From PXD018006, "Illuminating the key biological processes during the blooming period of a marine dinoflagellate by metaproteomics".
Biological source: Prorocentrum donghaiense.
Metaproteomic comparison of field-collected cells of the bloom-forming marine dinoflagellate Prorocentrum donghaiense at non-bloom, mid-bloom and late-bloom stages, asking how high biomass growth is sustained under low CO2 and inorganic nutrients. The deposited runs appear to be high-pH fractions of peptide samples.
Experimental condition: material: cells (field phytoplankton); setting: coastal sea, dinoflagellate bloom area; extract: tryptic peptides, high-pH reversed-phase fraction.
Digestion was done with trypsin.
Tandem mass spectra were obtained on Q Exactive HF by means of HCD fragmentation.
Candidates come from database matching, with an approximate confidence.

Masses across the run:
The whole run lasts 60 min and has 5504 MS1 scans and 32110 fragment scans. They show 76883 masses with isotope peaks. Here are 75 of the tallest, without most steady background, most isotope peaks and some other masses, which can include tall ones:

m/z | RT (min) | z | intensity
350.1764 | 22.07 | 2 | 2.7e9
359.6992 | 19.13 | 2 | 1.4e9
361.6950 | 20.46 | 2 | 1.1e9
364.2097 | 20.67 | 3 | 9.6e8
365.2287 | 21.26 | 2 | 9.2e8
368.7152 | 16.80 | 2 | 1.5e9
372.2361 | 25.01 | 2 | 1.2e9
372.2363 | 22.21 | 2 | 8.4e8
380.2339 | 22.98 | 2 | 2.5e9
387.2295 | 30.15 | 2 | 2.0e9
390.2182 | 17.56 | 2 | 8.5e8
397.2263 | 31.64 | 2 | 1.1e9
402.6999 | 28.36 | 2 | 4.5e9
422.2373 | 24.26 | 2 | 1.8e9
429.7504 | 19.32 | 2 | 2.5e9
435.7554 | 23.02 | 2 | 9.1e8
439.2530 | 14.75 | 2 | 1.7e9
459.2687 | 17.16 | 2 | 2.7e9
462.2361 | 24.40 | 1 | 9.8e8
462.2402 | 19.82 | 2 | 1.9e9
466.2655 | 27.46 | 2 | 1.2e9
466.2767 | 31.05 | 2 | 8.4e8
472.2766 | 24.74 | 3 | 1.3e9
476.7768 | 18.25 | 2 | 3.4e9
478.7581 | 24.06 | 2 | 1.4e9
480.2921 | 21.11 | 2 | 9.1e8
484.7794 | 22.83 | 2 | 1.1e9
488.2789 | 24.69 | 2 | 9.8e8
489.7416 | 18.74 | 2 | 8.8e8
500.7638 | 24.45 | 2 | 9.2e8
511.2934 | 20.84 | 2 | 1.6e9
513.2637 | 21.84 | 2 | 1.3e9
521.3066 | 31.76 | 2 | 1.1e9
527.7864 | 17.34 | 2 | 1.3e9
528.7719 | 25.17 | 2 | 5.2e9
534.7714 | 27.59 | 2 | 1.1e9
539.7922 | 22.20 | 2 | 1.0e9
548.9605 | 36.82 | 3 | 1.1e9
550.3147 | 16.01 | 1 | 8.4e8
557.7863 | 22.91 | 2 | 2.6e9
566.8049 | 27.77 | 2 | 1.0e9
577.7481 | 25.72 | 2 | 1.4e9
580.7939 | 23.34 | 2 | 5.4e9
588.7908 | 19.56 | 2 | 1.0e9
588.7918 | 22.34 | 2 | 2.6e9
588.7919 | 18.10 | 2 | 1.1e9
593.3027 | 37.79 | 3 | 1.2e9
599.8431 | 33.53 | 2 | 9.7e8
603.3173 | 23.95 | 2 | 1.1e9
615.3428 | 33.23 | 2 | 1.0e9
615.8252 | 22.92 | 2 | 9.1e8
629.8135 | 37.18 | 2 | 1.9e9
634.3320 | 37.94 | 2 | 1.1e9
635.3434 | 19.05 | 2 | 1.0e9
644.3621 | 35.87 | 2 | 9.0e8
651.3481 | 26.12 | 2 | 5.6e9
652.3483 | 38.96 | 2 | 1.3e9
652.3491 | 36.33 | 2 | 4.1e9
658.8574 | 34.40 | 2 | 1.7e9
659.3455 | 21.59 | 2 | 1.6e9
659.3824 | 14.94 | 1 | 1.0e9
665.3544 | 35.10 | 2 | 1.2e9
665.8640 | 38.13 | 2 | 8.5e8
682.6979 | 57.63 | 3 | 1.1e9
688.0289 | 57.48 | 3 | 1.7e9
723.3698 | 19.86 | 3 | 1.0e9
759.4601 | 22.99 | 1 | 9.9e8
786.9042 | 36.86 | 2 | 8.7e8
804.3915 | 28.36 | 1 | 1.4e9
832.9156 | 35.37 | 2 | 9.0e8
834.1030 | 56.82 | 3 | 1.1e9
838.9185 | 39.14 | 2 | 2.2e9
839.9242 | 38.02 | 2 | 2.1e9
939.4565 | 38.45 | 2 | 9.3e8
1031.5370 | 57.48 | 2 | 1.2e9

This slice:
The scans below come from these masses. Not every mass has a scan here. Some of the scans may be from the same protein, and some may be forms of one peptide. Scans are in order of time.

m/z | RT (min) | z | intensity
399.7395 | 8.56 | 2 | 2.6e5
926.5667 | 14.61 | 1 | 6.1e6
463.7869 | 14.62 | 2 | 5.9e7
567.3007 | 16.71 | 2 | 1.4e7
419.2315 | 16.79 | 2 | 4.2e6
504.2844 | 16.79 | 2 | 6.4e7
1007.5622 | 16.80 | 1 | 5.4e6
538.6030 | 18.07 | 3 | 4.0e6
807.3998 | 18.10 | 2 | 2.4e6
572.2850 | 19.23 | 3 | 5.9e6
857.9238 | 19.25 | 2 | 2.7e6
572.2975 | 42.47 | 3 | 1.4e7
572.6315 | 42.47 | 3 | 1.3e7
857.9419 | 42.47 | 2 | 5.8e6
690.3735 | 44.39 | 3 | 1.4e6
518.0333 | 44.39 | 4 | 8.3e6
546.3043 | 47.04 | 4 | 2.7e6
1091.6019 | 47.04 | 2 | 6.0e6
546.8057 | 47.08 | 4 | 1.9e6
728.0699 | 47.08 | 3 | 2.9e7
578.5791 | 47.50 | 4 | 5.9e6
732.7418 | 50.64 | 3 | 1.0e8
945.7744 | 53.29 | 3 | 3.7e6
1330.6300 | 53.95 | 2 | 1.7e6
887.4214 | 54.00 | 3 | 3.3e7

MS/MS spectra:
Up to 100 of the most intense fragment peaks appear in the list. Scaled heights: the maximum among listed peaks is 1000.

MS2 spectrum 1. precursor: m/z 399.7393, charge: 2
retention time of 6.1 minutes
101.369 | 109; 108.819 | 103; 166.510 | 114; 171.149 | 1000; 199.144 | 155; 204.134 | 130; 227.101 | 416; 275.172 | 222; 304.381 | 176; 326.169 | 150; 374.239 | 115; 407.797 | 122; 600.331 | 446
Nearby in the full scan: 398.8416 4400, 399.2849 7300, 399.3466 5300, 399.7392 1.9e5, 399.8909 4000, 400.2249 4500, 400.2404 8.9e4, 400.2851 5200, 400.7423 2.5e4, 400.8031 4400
Ion assignments: 204.134 = y2 +GK; 275.172 = y3 +A; 374.239 = y4 +V; 600.331 = y6 +PE; 199.144 = b2 +VV; 171.149 = a2; 227.101 = int. PE; 326.169 = int. VPE
Top hit: VVPEVAGK (prob. 0.98)
Protein: Glyceraldehyde-3-phosphate dehydrogenase (GAPDH, T2B2L6, Prorocentrum donghaiense)

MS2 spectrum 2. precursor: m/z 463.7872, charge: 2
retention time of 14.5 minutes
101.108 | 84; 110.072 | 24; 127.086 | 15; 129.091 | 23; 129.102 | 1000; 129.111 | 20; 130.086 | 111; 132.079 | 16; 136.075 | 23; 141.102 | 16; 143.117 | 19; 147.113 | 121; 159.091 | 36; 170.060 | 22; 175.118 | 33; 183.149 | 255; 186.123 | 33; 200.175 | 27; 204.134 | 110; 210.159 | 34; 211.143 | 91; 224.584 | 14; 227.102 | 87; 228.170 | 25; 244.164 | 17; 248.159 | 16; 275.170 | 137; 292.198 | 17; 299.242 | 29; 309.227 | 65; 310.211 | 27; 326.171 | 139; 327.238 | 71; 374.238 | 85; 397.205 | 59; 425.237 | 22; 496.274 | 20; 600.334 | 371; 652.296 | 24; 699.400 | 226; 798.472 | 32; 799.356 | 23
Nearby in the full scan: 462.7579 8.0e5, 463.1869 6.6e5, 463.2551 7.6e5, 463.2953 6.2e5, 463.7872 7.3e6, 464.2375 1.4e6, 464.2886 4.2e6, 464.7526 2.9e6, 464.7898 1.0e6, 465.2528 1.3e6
Relative to scan 1, this peptide measures about 128.10 Da heavier. Recurring here: that scan's y2, y3, y4 and y6. Moved by the same mass: scan 1's b2 to 327.238 (b3 here).
Ion assignments: 147.113 = y1 +K; 204.134 = y2 +G; 275.170 = y3 +A; 374.238 = y4 +V; 600.334 = y6 +PE; 699.400 = y7 +V; 798.472 = y8 +V; 228.170 = b2 +KV; 327.238 = b3 +V; 129.102 = y1-H2O; 130.086 = y1-NH3; 186.123 = y2-H2O; 210.159 = b2-H2O; 211.143 = b2-NH3; 309.227 = b3-H2O; 310.211 = b3-NH3; 101.108 = a1; 200.175 = a2; 299.242 = a3; 227.102 = int. PE; 326.171 = int. VPE; 397.205 = int. PEVA; 425.237 = int. VVPE
Top hit: KVVPEVAGK (prob. 0.99)
Protein: Glyceraldehyde-3-phosphate dehydrogenase (GAPDH, T2B2L6, Prorocentrum donghaiense)

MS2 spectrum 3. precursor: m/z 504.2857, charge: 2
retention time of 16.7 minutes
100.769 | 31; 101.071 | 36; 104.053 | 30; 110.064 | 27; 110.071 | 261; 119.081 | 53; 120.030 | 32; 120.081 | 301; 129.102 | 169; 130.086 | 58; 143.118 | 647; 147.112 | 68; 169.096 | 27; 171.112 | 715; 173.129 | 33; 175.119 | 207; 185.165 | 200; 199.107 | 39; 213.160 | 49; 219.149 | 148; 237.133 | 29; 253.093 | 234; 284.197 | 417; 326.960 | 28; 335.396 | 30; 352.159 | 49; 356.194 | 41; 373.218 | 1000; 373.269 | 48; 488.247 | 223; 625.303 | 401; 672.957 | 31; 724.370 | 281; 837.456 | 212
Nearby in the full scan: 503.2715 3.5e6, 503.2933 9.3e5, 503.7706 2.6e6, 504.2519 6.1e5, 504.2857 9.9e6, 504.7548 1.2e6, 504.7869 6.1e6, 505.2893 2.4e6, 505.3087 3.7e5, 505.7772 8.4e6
Ion assignments: 175.119 = y1 +R; 373.218 = y3 +PT; 488.247 = y4 +D; 625.303 = y5 +H; 724.370 = y6 +V; 837.456 = y7 +L; 171.112 = b2 +AV; 284.197 = b3 +L; 356.194 = y3-NH3; 143.118 = a2; 185.165 = int. VL-CO; 199.107 = int. PT; 213.160 = int. VL; 237.133 = int. VH; 253.093 = int. HD; 352.159 = int. VHD; 110.071 = immonium H
Top hit: AVLVHDPTR (prob. 0.95)
Protein: Uncharacterized protein (PCOR1329_LOCUS41175, A0ABN9TQ29, Prorocentrum cordatum)

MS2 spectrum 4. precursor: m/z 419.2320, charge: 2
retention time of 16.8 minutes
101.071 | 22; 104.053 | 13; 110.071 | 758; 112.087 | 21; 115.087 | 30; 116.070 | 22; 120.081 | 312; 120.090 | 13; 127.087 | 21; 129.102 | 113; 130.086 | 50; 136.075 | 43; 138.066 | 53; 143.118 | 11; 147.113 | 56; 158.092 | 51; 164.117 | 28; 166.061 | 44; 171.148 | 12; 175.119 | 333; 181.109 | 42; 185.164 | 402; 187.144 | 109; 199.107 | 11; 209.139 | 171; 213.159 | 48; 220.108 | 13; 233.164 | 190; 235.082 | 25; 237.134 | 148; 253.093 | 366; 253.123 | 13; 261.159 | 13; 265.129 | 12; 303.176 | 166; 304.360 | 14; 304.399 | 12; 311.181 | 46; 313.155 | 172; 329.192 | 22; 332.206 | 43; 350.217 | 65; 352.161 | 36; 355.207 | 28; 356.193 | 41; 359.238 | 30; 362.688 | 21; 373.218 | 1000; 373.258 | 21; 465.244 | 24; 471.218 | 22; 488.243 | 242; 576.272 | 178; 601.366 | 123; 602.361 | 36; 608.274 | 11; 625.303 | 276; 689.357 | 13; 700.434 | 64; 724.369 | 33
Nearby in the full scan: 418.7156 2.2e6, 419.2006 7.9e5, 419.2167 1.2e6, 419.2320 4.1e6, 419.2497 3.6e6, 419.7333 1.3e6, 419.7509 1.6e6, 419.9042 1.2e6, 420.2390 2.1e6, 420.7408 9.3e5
Against scan 3, this peptide measures about 170.11 Da lighter. The two peak together, so the shorter may have broken off the longer in the ion source. The peaks in common include that scan's y1, y3, y4, y5 and y6.
Ion assignments: 175.119 = y1 +R; 373.218 = y3 +PT; 488.243 = y4 +D; 625.303 = y5 +H; 313.155 = y5++; 724.369 = y6 +V; 362.688 = y6++; 213.159 = b2 +LV; 350.217 = b3 +H; 465.244 = b4 +D; 158.092 = y1-NH3; 355.207 = y3-H2O; 356.193 = y3-NH3; 471.218 = y4-NH3; 608.274 = y5-NH3; 332.206 = b3-H2O; 185.164 = a2; 199.107 = int. PT; 209.139 = int. VH-CO; 237.134 = int. VH; 253.093 = int. HD; 352.161 = int. VHD; 110.071 = immonium H; 112.087 = immonium R-NH3
Top hit: LVHDPTR (prob. 0.98)
Protein: Uncharacterized protein (PCOR1329_LOCUS41175, A0ABN9TQ29, Prorocentrum cordatum)

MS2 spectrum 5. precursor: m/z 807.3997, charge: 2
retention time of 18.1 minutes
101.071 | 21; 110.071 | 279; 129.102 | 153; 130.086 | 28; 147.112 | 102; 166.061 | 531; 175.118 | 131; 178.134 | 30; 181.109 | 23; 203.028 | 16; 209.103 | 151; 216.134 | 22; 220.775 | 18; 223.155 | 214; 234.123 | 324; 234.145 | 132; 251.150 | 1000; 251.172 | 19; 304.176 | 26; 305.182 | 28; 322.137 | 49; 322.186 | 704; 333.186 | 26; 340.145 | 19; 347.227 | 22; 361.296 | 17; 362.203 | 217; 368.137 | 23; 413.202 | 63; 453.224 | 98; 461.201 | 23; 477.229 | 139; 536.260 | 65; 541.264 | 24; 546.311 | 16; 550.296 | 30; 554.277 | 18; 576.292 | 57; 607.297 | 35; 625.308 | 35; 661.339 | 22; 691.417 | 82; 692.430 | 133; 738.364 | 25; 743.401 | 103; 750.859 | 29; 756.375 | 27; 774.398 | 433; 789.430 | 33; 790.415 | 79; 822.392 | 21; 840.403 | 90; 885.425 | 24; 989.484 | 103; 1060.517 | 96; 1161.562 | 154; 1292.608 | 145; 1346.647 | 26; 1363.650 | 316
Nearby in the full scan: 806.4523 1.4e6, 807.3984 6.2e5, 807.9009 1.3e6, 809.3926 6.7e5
Ion assignments: 147.112 = y1 +K; 234.145 = y2 +S; 305.182 = y3 +A; 362.203 = y4 +G; 477.229 = y5 +D; 576.292 = y6 +V; 774.398 = y8 +PT; 989.484 = y10 +SQ; 1060.517 = y11 +A; 1161.562 = y12 +T; 1292.608 = y13 +M; 1363.650 = y14 +A; 750.859 = y15++ +H; 251.150 = b2 +IH; 322.186 = b3 +A; 453.224 = b4 +M; 554.277 = b5 +T; 625.308 = b6 +A; 840.403 = b8 +SQ; 129.102 = y1-H2O; 130.086 = y1-NH3; 216.134 = y2-H2O; 756.375 = y8-H2O; 885.425 = y9-NH3; 304.176 = b3-H2O; 536.260 = b5-H2O; 607.297 = b6-H2O; 822.392 = b8-H2O; 223.155 = a2; 181.109 = int. HA-CO; 209.103 = int. HA; 340.145 = int. HAM; 413.202 = int. PTVD; 541.264 = int. PTVDGA; 101.071 = immonium Q; 110.071 = immonium H
Top hit: IHAMTASQPTVDGASK (prob. 0.99)
Protein: Glyceraldehyde-3-phosphate dehydrogenase (GAPDH, T2B2L6, Prorocentrum donghaiense)

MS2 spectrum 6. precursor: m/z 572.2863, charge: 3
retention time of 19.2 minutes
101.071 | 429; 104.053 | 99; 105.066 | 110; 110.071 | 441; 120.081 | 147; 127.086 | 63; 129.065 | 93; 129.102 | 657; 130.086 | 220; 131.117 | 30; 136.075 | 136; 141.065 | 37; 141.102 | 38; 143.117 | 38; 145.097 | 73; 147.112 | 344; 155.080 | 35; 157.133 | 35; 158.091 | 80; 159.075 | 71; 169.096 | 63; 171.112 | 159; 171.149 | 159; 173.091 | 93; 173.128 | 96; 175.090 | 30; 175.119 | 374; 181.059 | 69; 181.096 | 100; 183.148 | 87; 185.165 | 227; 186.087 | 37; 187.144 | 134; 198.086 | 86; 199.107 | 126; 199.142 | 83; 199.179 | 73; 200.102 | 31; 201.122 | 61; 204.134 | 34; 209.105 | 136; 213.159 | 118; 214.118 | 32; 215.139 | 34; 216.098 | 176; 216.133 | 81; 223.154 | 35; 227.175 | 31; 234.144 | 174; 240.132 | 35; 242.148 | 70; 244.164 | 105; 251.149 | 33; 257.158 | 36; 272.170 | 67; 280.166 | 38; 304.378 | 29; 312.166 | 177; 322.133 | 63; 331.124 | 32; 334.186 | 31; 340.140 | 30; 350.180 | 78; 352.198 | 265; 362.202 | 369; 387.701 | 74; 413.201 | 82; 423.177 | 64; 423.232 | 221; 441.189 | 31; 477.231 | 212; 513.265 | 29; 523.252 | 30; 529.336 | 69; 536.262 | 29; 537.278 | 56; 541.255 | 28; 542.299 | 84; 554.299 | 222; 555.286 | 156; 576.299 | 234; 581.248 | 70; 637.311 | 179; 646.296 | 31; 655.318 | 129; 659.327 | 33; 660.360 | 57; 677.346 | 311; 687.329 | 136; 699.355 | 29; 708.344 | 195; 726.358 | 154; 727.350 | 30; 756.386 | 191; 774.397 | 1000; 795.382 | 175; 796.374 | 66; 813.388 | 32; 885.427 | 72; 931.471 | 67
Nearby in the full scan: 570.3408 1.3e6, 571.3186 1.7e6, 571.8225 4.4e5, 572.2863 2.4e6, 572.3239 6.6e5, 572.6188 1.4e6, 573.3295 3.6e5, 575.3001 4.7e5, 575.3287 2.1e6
Against scan 5, this peptide measures about 101.05 Da heavier. The peaks in common include that scan's y1, y2, y4, y5, y6 and y8. Shifted by that mass: that scan's b2 to 352.198 (b3 here), b3 to 423.232 (b4 here), b5 to 655.318 (b6 here), b6 to 726.358 (b7 here).
Ion assignments: 147.112 = y1 +K; 234.144 = y2 +S; 362.202 = y4 +GA; 477.231 = y5 +D; 576.299 = y6 +V; 677.346 = y7 +T; 774.397 = y8 +P; 387.701 = y8++; 215.139 = b2 +TI; 352.198 = b3 +H; 423.232 = b4 +A; 655.318 = b6 +MT; 726.358 = b7 +A; 813.388 = b8 +S; 129.102 = y1-H2O; 130.086 = y1-NH3; 216.133 = y2-H2O; 173.091 = y4-NH3++; 659.327 = y7-H2O; 756.386 = y8-H2O; 885.427 = y9-NH3; 334.186 = b3-H2O; 536.262 = b5-H2O; 637.311 = b6-H2O; 708.344 = b7-H2O; 795.382 = b8-H2O; 187.144 = a2; 129.065 = int. GA; 141.065 = int. AS-H2O; 159.075 = int. AS; 171.112 = int. PT-CO; 173.128 = int. TV-CO; 181.096 = int. PT-H2O; 198.086 = int. SQ-H2O; 199.107 = int. PT; 201.122 = int. TV; 209.105 = int. HA; 216.098 = int. SQ; 223.154 = int. IH-CO; 251.149 = int. IH; 331.124 = int. DGAS; 340.140 = int. HAM; 413.201 = int. PTVD; 441.189 = int. HAMT; 101.071 = immonium Q; 104.053 = immonium M; 110.071 = immonium H
Top hit: TIHAMTASQPTVDGASK (prob. 0.99)
Protein: Glyceraldehyde-3-phosphate dehydrogenase (GAPDH, T2B2L6, Prorocentrum donghaiense)

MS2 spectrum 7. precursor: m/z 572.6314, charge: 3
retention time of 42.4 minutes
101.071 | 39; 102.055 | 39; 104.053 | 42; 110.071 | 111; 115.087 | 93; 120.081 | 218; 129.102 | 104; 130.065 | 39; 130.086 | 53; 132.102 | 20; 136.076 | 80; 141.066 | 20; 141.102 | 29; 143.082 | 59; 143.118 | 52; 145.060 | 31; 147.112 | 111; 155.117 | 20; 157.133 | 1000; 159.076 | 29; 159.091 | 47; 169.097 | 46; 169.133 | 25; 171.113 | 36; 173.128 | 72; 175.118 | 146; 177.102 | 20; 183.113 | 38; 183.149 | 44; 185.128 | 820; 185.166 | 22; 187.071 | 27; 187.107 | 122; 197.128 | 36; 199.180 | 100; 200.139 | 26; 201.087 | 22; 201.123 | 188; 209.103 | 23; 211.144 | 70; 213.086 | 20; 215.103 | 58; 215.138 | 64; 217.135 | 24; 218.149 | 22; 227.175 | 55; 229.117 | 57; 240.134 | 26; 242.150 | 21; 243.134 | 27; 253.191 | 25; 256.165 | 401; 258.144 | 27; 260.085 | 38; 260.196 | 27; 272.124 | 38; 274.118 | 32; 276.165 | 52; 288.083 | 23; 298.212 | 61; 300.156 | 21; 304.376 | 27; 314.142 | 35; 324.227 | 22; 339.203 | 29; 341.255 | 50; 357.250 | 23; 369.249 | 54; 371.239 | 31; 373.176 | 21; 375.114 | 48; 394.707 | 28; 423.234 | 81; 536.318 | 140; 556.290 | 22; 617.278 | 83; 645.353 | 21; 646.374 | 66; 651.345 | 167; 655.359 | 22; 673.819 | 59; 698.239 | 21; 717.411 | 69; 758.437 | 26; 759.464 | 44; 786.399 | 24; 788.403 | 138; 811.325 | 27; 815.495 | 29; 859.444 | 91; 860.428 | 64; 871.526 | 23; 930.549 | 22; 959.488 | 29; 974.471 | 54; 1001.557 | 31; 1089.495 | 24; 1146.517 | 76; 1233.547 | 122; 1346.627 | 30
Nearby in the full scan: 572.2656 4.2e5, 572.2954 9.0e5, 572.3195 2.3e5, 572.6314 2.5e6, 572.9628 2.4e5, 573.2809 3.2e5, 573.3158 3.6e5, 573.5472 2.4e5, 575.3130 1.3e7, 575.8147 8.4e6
Ion assignments: 175.118 = y1 +R; 276.165 = y2 +T; 423.234 = y3 +F; 536.318 = y4 +L; 651.345 = y5 +D; 788.403 = y6 +H; 394.707 = y6++; 859.444 = y7 +A; 974.471 = y8 +D; 1089.495 = y9 +D; 1146.517 = y10 +G; 1233.547 = y11 +S; 617.278 = y11++; 1346.627 = y12 +L; 673.819 = y12++; 185.128 = b2 +AL; 256.165 = b3 +A; 369.249 = b4 +I; 157.133 = a2; 341.255 = a4; 145.060 = int. SG; 159.076 = int. DA-CO; 173.128 = int. LS-CO; 183.113 = int. LS-H2O; 187.071 = int. DA; 199.180 = int. IL-CO; 201.123 = int. LS; 209.103 = int. AH; 227.175 = int. IL; 229.117 = int. DL; 240.134 = int. LSG-H2O; 258.144 = int. LSG; 260.085 = int. SGD; 288.083 = int. GDD; 298.212 = int. LAI; 375.114 = int. SGDD; 110.071 = immonium H; 120.081 = immonium F
Top hit: ALAILSGDDAHDLFTR via the M+1 peak (prob. 0.99)
Protein: Uncharacterized protein (PCOR1329_LOCUS68749, A0ABN9WQN4, Prorocentrum cordatum)

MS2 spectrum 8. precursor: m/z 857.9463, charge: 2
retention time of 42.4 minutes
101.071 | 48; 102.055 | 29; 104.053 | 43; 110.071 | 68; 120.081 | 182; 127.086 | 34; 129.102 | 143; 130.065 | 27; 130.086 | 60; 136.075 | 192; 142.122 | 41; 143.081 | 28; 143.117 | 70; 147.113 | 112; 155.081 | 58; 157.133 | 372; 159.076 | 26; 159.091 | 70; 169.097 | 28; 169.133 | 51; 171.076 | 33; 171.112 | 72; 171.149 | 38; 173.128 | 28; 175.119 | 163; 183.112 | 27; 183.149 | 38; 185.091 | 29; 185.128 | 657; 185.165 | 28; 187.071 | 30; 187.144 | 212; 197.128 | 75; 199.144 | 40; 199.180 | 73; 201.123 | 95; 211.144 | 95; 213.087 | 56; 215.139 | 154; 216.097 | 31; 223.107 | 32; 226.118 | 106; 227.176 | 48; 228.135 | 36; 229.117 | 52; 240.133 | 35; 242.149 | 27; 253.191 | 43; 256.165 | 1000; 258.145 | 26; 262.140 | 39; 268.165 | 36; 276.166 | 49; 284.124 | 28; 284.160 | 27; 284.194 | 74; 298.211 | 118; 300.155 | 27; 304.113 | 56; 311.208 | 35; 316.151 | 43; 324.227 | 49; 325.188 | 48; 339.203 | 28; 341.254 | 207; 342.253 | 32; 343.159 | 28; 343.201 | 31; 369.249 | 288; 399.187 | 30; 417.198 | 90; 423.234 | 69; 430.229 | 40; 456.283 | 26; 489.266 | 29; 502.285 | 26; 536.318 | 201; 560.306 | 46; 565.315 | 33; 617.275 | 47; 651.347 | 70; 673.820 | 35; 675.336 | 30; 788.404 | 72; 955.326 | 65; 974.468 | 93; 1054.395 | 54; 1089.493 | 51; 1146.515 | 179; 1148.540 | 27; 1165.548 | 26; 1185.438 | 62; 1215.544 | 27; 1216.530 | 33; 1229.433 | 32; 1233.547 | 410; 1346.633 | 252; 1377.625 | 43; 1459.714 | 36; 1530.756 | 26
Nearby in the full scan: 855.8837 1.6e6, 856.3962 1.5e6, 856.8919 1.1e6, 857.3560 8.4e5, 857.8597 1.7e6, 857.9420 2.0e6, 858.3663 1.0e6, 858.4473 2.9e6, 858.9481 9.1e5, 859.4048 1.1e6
Ion assignments: 175.119 = y1 +R; 276.166 = y2 +T; 423.234 = y3 +F; 536.318 = y4 +L; 651.347 = y5 +D; 788.404 = y6 +H; 974.468 = y8 +DA; 1089.493 = y9 +D; 1146.515 = y10 +G; 1233.547 = y11 +S; 617.275 = y11++; 1346.633 = y12 +L; 673.820 = y12++; 1459.714 = y13 +I; 1530.756 = y14 +A; 185.128 = b2 +AL; 256.165 = b3 +A; 369.249 = b4 +I; 1215.544 = y11-H2O; 1216.530 = y11-NH3; 157.133 = a2; 341.254 = a4; 159.076 = int. DA-CO; 173.128 = int. LS-CO; 183.112 = int. LS-H2O; 187.071 = int. DA; 199.180 = int. IL-CO; 201.123 = int. LS; 227.176 = int. IL; 229.117 = int. DL; 240.133 = int. LSG-H2O; 258.145 = int. LSG; 298.211 = int. LAI; 110.071 = immonium H; 120.081 = immonium F
Top hit: ALAILSGDDAHDLFTR (prob. 0.90)
Protein: Uncharacterized protein (PCOR1329_LOCUS68749, A0ABN9WQN4, Prorocentrum cordatum)

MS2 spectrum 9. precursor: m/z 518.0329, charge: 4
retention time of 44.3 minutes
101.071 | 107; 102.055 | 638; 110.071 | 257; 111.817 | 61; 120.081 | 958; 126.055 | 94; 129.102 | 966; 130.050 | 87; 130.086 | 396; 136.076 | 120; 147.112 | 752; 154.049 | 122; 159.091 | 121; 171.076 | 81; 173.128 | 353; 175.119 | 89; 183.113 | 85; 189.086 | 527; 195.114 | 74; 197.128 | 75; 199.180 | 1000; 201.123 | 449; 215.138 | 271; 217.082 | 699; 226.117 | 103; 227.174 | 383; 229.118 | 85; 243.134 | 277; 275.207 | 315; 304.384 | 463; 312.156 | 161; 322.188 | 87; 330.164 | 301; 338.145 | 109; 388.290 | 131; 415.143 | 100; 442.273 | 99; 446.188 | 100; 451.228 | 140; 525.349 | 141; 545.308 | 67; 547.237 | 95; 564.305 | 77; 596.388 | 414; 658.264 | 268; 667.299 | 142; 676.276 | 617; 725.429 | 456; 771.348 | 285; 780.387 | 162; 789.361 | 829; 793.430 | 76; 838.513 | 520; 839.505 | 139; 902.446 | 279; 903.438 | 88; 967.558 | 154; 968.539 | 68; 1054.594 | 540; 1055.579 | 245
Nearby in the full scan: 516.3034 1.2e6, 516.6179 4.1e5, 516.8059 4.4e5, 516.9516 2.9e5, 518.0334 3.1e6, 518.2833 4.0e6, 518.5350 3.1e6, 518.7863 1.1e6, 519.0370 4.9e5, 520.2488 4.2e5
Ion assignments: 147.112 = y1 +K; 275.207 = y2 +K; 388.290 = y3 +I; 525.349 = y4 +H; 596.388 = y5 +A; 725.429 = y6 +E; 838.513 = y7 +L; 967.558 = y8 +E; 1054.594 = y9 +S; 446.188 = b4; 547.237 = b5 +T; 676.276 = b6 +E; 789.361 = b7 +L; 902.446 = b8 +L; 129.102 = y1-H2O; 130.086 = y1-NH3; 968.539 = y17-H2O++; 226.117 = b2-H2O; 658.264 = b6-H2O; 771.348 = b7-H2O; 312.156 = int. ISE-H2O; 322.188 = int. AHI; 330.164 = int. ISE; 338.145 = int. EAH; 451.228 = int. LEAH; 102.055 = immonium E; 110.071 = immonium H
Top hit: DKSDTELLISELEAHIKK (prob. 0.99)
Protein: Uncharacterized protein (PCOR1329_LOCUS68749, A0ABN9WQN4, Prorocentrum cordatum)

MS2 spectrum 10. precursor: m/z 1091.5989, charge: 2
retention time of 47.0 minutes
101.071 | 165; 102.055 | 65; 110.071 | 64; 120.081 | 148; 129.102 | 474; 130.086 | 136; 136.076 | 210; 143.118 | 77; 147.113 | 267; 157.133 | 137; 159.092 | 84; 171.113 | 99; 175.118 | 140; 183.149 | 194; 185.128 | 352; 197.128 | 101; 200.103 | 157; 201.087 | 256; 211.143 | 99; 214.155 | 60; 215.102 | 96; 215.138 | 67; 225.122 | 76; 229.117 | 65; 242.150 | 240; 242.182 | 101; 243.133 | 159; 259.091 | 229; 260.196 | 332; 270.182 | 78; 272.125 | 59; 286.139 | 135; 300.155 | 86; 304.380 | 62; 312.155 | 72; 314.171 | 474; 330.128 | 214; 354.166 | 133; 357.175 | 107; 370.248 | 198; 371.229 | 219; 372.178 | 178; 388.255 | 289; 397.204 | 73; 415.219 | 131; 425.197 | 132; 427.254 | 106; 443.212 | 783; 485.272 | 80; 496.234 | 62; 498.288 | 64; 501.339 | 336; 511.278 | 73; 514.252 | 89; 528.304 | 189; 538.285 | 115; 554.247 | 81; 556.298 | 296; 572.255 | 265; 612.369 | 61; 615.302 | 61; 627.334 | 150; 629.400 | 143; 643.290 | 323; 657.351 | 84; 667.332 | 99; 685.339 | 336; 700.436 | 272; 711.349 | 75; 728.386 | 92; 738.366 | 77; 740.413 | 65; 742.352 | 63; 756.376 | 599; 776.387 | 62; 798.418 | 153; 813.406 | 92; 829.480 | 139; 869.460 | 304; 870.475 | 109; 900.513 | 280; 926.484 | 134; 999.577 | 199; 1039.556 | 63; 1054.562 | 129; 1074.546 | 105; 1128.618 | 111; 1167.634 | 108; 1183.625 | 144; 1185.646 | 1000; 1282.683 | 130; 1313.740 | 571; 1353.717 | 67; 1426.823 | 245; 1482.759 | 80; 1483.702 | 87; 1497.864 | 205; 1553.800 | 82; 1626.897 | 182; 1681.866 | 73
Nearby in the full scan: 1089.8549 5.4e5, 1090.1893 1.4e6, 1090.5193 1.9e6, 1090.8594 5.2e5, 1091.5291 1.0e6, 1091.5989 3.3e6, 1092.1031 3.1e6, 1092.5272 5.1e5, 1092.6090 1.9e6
Ion assignments: 147.113 = y1 +K; 260.196 = y2 +L; 388.255 = y3 +Q; 501.339 = y4 +L; 629.400 = y5 +Q; 700.436 = y6 +A; 829.480 = y7 +E; 900.513 = y8 +A; 999.577 = y9 +V; 1128.618 = y10 +E; 1185.646 = y11 +G; 1313.740 = y12 +K; 1426.823 = y13 +L; 1497.864 = y14 +A; 1626.897 = y15 +E; 185.128 = b2 +LA; 314.171 = b3 +E; 443.212 = b4 +E; 556.298 = b5 +I; 685.339 = b6 +E; 756.376 = b7 +A; 869.460 = b8 +L; 1054.562 = b10 +KG; 1183.625 = b11 +E; 1282.683 = b12 +V; 1353.717 = b13 +A; 1482.759 = b14 +E; 1553.800 = b15 +A; 1681.866 = b16 +Q; 129.102 = y1-H2O; 130.086 = y1-NH3; 371.229 = y3-NH3; 612.369 = y5-NH3; 1167.634 = y11-H2O; 425.197 = b4-H2O; 538.285 = b5-H2O; 667.332 = b6-H2O; 738.366 = b7-H2O; 157.133 = a2; 415.219 = a4; 528.304 = a5; 728.386 = a7; 143.118 = int. VA-CO; 171.113 = int. VA; 200.103 = int. AQ; 201.087 = int. AE; 214.155 = int. QL-CO; 215.138 = int. EI-CO; 225.122 = int. EI-H2O; 229.117 = int. EV; 242.150 = int. QL; 243.133 = int. EI; 259.091 = int. EE; 272.125 = int. AEA; 286.139 = int. GEV; 300.155 = int. EVA; 330.128 = int. AEE; 354.166 = int. EEI-H2O; 357.175 = int. GEVA; 372.178 = int. EEI; 427.254 = int. IEAL; 101.071 = immonium Q; 102.055 = immonium E
Top hit: LAEEIEALKGEVAEAQLQLK (prob. 0.99)
Protein: Uncharacterized protein (PCOR1329_LOCUS68749, A0ABN9WQN4, Prorocentrum cordatum) (or a close relative)

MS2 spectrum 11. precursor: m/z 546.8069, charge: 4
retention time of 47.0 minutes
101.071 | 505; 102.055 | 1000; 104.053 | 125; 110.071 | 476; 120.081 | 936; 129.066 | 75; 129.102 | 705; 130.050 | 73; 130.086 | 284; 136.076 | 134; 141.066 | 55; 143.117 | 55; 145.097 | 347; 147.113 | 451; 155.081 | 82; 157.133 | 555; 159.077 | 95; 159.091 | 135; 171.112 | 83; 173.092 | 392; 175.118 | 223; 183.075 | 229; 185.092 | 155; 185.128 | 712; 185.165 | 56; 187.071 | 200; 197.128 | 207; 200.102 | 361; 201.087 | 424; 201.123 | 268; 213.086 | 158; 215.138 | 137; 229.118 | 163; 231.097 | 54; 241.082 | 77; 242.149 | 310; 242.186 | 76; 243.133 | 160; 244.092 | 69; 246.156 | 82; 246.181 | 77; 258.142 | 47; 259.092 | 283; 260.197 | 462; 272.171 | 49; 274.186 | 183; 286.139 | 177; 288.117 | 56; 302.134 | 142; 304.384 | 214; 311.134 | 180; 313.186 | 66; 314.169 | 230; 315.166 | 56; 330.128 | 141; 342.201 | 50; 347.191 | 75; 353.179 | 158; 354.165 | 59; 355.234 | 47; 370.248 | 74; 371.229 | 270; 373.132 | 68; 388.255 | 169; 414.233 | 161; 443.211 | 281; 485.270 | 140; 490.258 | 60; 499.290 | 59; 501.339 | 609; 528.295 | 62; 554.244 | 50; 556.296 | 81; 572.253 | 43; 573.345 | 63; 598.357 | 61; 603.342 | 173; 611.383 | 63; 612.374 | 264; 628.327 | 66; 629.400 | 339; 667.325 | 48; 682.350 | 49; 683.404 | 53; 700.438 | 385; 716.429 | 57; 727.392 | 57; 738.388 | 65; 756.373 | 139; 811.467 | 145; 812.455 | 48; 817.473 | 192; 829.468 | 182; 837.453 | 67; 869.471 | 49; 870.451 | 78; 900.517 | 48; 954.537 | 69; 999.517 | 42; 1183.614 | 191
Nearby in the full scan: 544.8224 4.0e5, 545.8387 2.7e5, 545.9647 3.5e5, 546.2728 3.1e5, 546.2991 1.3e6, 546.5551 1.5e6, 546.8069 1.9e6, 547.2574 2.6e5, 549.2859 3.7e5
Ion assignments: 147.113 = y1 +K; 260.197 = y2 +L; 388.255 = y3 +Q; 501.339 = y4 +L; 629.400 = y5 +Q; 700.438 = y6 +A; 829.468 = y7 +E; 900.517 = y8 +A; 185.128 = b2 +LA; 314.169 = b3 +E; 443.211 = b4 +E; 556.296 = b5 +I; 756.373 = b7 +EA; 869.471 = b8 +L; 499.290 = b9++ +K; 1183.614 = b11 +GE; 129.102 = y1-H2O; 130.086 = y1-NH3; 242.186 = y2-H2O; 370.248 = y3-H2O; 371.229 = y3-NH3; 612.374 = y5-NH3; 683.404 = y6-NH3; 342.201 = y6-NH3++; 811.467 = y7-H2O; 812.455 = y7-NH3; 667.325 = b6-H2O; 157.133 = a2; 286.139 = int. GEV; 313.186 = int. AQL; 315.166 = int. KGE; 330.128 = int. AEE; 355.234 = int. LQL; 414.233 = int. KGEV; 101.071 = immonium Q; 102.055 = immonium E
Top hit: LAEEIEALKGEVAEAQLQLK via the M+2 peak (prob. 0.99)
Protein: Uncharacterized protein (PCOR1329_LOCUS68749, A0ABN9WQN4, Prorocentrum cordatum) (or a close relative)

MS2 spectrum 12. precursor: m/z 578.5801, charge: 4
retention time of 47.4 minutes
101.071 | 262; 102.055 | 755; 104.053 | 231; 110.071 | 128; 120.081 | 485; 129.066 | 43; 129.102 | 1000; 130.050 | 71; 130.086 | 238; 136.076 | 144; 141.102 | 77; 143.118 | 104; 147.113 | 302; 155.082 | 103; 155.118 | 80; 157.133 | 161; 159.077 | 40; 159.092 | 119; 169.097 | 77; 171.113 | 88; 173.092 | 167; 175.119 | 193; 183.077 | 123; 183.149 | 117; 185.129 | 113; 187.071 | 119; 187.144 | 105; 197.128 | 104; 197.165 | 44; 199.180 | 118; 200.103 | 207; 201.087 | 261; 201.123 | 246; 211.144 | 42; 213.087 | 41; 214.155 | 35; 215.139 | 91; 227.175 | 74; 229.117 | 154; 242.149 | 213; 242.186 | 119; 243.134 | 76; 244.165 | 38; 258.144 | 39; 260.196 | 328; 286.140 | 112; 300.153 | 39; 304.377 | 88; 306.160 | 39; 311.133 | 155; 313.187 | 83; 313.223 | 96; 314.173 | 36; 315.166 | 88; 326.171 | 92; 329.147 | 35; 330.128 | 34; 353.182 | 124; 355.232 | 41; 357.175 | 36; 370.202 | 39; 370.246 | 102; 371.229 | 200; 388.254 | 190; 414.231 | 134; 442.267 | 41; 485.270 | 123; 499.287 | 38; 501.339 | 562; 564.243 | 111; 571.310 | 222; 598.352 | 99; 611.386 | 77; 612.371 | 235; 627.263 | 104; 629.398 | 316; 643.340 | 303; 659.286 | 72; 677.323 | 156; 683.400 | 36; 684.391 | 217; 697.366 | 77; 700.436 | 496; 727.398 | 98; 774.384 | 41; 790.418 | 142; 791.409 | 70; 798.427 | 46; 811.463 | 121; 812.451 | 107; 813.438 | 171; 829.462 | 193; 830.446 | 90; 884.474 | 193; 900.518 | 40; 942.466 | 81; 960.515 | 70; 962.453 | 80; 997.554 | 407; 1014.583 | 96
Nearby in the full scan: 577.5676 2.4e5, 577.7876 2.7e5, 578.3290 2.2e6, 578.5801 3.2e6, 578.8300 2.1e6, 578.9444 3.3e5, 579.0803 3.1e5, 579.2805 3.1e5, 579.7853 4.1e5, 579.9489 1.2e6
Ion assignments: 147.113 = y1 +K; 260.196 = y2 +L; 388.254 = y3 +Q; 501.339 = y4 +L; 629.398 = y5 +Q; 700.436 = y6 +A; 900.518 = y8 +AE; 242.186 = b2 +KL; 313.223 = b3 +A; 442.267 = b4 +E; 571.310 = b5 +E; 684.391 = b6 +I; 813.438 = b7 +E; 884.474 = b8 +A; 997.554 = b9 +L; 499.287 = b9++; 129.102 = y1-H2O; 130.086 = y1-NH3; 370.246 = y3-H2O; 371.229 = y3-NH3; 612.371 = y5-NH3; 683.400 = y6-NH3; 811.463 = y7-H2O; 812.451 = y7-NH3; 286.140 = int. GEV; 300.153 = int. EVA; 311.133 = int. EAQ-H2O; 313.187 = int. AQL; 314.173 = int. LAE; 315.166 = int. KGE; 329.147 = int. EAQ; 330.128 = int. AEE; 355.232 = int. LQL; 357.175 = int. GEVA; 101.071 = immonium Q; 102.055 = immonium E
Top hit: KLAEEIEALKGEVAEAQLQLK via the M+1 peak (prob. 0.99)
Protein: Uncharacterized protein (PCOR1329_LOCUS68749, A0ABN9WQN4, Prorocentrum cordatum) (or a close relative)

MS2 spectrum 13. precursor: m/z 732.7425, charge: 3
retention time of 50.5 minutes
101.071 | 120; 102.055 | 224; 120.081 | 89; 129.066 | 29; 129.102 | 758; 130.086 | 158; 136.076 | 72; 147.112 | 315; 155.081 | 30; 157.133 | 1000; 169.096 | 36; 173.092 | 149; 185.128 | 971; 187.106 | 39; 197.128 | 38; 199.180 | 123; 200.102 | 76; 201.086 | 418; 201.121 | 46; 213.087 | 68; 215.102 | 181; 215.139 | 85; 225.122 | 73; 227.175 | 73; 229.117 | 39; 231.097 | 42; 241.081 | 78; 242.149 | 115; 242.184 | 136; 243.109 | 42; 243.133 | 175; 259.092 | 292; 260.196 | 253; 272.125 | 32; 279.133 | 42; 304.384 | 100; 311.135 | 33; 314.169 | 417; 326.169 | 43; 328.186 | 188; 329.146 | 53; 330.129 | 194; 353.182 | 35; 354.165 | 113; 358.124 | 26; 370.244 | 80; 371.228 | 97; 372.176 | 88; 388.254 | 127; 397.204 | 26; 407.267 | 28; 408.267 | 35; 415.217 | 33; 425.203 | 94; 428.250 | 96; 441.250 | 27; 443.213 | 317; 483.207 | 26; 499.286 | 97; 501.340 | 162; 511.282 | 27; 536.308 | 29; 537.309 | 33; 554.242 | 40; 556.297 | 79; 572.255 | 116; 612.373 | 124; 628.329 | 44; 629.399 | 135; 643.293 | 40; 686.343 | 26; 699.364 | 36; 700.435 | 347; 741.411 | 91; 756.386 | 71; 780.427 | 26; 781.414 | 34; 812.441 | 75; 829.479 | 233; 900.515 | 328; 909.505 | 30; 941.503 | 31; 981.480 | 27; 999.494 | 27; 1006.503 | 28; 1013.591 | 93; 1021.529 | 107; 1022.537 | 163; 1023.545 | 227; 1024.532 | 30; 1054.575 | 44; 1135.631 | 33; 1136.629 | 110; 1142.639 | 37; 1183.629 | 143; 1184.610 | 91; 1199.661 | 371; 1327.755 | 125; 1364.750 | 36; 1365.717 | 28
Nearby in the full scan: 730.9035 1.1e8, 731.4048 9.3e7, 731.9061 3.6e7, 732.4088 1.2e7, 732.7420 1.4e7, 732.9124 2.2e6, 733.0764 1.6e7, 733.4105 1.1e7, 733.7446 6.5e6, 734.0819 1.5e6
Ion assignments: no ion series assigned
Top hit: not identified

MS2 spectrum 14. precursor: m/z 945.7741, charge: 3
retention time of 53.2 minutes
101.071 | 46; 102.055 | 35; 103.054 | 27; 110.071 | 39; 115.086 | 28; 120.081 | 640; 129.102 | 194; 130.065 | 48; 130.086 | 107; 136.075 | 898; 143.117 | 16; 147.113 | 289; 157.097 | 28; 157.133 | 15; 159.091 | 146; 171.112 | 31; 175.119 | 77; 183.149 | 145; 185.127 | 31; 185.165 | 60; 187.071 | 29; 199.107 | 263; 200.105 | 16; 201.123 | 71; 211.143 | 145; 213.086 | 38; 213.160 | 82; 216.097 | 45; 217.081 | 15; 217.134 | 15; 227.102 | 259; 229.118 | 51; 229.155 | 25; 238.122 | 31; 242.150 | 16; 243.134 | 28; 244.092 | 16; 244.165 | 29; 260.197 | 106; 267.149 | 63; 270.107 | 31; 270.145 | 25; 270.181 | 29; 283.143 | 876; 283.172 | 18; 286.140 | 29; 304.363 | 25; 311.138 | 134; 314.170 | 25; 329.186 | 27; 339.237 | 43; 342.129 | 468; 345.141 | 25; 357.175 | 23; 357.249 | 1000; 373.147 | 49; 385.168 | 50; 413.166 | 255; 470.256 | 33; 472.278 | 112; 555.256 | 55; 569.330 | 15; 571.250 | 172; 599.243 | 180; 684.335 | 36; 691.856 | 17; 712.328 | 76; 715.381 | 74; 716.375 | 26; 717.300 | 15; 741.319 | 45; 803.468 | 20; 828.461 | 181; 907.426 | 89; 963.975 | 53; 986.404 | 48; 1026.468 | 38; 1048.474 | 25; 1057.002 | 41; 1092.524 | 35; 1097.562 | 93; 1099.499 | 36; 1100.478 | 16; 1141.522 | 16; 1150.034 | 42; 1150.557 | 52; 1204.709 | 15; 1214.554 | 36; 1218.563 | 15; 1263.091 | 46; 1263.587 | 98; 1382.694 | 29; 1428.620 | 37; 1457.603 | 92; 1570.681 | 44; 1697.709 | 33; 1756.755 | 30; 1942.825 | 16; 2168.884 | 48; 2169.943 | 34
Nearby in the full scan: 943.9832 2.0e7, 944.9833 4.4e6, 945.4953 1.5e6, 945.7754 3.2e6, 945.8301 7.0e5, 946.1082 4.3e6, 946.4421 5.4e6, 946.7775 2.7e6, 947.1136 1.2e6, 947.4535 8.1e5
Ion assignments: 147.113 = y1 +K; 260.197 = y2 +L; 357.249 = y3 +P; 472.278 = y4 +D; 715.381 = y6 +GW; 828.461 = y7 +L; 1097.562 = y10 +PGD; 1382.694 = y12 +RE; 691.856 = y12++; 907.426 = y16++; 963.975 = y17++ +I; 1057.002 = y18++ +W; 1092.524 = y19++ +A; 1150.034 = y20++ +D; 1214.554 = y21++ +E; 1263.091 = y22++ +P; 311.138 = b2 +YF; 129.102 = y1-H2O; 130.086 = y1-NH3; 339.237 = y3-H2O; 1141.522 = y20-NH3++; 283.143 = a2; 143.117 = int. IG-CO; 171.112 = int. IG; 183.149 = int. PL-CO; 187.071 = int. DA; 199.107 = int. PE-CO; 201.123 = int. DL-CO; 211.143 = int. PL; 213.086 = int. DP; 227.102 = int. PE; 229.118 = int. DL; 270.107 = int. PGD; 286.140 = int. GDL; 342.129 = int. PED; 373.147 = int. DAW; 413.166 = int. PEDA; 599.243 = int. PEDAW; 712.328 = int. PEDAWI; 101.071 = immonium Q; 102.055 = immonium E; 120.081 = immonium F; 136.075 = immonium Y; 159.091 = immonium W; 1263.587 = y22++ isotope
Top hit: YFPEDAWIGQMDREPGDLGWDPLK (prob. 0.99)
Protein: Light-harvesting complex protein (PCOR1329_LOCUS16456, A0ABN9R2M1, Prorocentrum cordatum)

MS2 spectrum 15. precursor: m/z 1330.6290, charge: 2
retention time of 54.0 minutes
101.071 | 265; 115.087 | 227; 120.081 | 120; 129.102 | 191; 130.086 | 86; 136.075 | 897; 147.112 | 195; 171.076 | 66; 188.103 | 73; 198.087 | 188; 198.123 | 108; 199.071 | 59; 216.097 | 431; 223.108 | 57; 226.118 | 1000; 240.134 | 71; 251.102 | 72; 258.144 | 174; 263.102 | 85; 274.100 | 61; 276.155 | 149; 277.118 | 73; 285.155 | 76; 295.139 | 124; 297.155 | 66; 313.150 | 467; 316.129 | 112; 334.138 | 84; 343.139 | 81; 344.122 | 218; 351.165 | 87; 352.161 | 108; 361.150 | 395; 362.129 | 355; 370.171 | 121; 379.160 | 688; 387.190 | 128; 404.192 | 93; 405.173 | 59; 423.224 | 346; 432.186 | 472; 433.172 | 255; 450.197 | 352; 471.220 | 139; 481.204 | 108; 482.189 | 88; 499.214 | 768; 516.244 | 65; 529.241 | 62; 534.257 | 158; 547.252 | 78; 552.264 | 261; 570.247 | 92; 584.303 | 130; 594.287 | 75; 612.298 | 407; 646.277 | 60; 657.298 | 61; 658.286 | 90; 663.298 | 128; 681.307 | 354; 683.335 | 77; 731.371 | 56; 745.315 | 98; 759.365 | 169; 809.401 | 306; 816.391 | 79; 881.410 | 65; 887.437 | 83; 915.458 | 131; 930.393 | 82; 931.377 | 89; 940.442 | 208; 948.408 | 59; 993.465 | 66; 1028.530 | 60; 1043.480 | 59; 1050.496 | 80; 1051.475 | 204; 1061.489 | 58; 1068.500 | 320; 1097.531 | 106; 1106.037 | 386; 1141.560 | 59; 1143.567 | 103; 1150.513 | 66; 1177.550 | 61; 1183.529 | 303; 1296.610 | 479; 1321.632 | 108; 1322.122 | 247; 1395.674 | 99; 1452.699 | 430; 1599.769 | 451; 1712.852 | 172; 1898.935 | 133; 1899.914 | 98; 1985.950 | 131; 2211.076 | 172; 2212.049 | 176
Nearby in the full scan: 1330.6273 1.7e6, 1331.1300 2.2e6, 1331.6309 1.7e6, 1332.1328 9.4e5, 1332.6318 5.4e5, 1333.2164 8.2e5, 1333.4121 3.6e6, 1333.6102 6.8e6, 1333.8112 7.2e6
Ion assignments: 147.112 = y1 +K; 276.155 = y2 +Q(deam); 423.224 = y3 +F; 552.264 = y4 +E; 681.307 = y5 +E; 809.401 = y6 +K; 940.442 = y7 +M; 1068.500 = y8 +Q; 1183.529 = y9 +D; 1296.610 = y10 +L; 1395.674 = y11 +V; 1452.699 = y12 +G; 1599.769 = y13 +F; 1712.852 = y14 +I; 1898.935 = y16 +GE; 1985.950 = y17 +S; 2211.076 = y19 +PQ; 1106.037 = y19++; 1141.560 = y20++ +A; 216.097 = b2 +QS; 379.160 = b3 +Y; 450.197 = b4 +A; 547.252 = b5 +P; 948.408 = b9; 1061.489 = b10 +I; 129.102 = y1-H2O; 130.086 = y1-NH3; 258.144 = y2-H2O; 534.257 = y4-H2O; 663.298 = y5-H2O; 1050.496 = y8-H2O; 1051.475 = y8-NH3; 1097.531 = y19-NH3++; 198.087 = b2-H2O; 199.071 = b2-NH3; 361.150 = b3-H2O; 432.186 = b4-H2O; 433.172 = b4-NH3; 529.241 = b5-H2O; 657.298 = b6-H2O; 658.286 = b6-NH3; 745.315 = b7-NH3; 930.393 = b9-H2O; 931.377 = b9-NH3; 1043.480 = b10-H2O; 101.071 = a1; 188.103 = a2; 351.165 = a3; 1321.632 = prec-H2O++; 1322.122 = prec-NH3++; 198.123 = int. PQ-CO; 223.108 = int. SY-CO; 226.118 = int. PQ; 251.102 = int. SY; 274.100 = int. SGE; 277.118 = int. EF; 295.139 = int. PQS-H2O; 297.155 = int. APQ; 313.150 = int. PQS; 370.171 = int. PQSG; 499.214 = int. PQSGE; 612.298 = int. PQSGEI; 120.081 = immonium F; 136.075 = immonium Y
Top hit: QSYAPQSGEIFGVLDQMKEEFQ(deam)K (prob. 0.99)
Protein: Uncharacterized protein (PCOR1329_LOCUS68749, A0ABN9WQN4, Prorocentrum cordatum)

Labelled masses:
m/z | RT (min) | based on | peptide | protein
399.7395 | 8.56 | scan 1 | VVPEVAGK | GAPDH
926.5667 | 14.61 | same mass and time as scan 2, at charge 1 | KVVPEVAGK | GAPDH
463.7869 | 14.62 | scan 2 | KVVPEVAGK | GAPDH
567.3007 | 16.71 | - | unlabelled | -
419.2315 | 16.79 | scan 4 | LVHDPTR | Uncharacterized protein (A0ABN9TQ29)
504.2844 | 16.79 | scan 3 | AVLVHDPTR | Uncharacterized protein (A0ABN9TQ29)
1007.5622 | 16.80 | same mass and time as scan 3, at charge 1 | AVLVHDPTR | Uncharacterized protein (A0ABN9TQ29)
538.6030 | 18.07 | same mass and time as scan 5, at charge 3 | IHAMTASQPTVDGASK | GAPDH
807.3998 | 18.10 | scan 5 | IHAMTASQPTVDGASK | GAPDH
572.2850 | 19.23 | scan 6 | TIHAMTASQPTVDGASK | GAPDH
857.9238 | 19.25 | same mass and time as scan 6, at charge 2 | TIHAMTASQPTVDGASK | GAPDH
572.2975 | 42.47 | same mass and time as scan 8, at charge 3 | ALAILSGDDAHDLFTR | Uncharacterized protein (A0ABN9WQN4)
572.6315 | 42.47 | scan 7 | ALAILSGDDAHDLFTR via the M+1 peak | Uncharacterized protein (A0ABN9WQN4)
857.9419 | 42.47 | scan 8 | ALAILSGDDAHDLFTR | Uncharacterized protein (A0ABN9WQN4)
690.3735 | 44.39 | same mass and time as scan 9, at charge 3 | DKSDTELLISELEAHIKK | Uncharacterized protein (A0ABN9WQN4)
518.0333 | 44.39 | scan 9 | DKSDTELLISELEAHIKK | Uncharacterized protein (A0ABN9WQN4)
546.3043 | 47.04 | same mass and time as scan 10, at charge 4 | LAEEIEALKGEVAEAQLQLK | Uncharacterized protein (A0ABN9WQN4) (or a close relative)
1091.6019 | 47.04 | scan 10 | LAEEIEALKGEVAEAQLQLK | Uncharacterized protein (A0ABN9WQN4) (or a close relative)
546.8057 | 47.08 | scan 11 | LAEEIEALKGEVAEAQLQLK via the M+2 peak | Uncharacterized protein (A0ABN9WQN4) (or a close relative)
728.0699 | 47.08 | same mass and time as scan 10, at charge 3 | LAEEIEALKGEVAEAQLQLK | Uncharacterized protein (A0ABN9WQN4) (or a close relative)
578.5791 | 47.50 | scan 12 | KLAEEIEALKGEVAEAQLQLK via the M+1 peak | Uncharacterized protein (A0ABN9WQN4) (or a close relative)
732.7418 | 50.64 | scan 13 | unlabelled | -
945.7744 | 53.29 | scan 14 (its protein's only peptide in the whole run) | YFPEDAWIGQMDREPGDLGWDPLK | Light-harvesting complex protein (A0ABN9R2M1) (rests on one peptide)
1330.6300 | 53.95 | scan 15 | QSYAPQSGEIFGVLDQMKEEFQ(deam)K | Uncharacterized protein (A0ABN9WQN4)
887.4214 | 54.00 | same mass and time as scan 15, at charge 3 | QSYAPQSGEIFGVLDQMKEEFQ(deam)K | Uncharacterized protein (A0ABN9WQN4)

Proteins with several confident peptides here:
- Scans 1, 2, 5 and 6: 4 peptides of Glyceraldehyde-3-phosphate dehydrogenase (GAPDH, T2B2L6, Prorocentrum donghaiense). These scans cover residues 157-173 and 199-207 of its 317 residues.
- Scans 3 and 4: 2 peptides of Uncharacterized protein (PCOR1329_LOCUS41175, A0ABN9TQ29, Prorocentrum cordatum). These scans cover residues 342-350 of its 770 residues.
- Scans 7, 8, 9, 10, 11, 12 and 15: 5 peptides of Uncharacterized protein (PCOR1329_LOCUS68749, A0ABN9WQN4, Prorocentrum cordatum). These scans cover residues 181-203, 303-318 and 421-458 of its 726 residues. 2 of the peptides could also come from a close relative.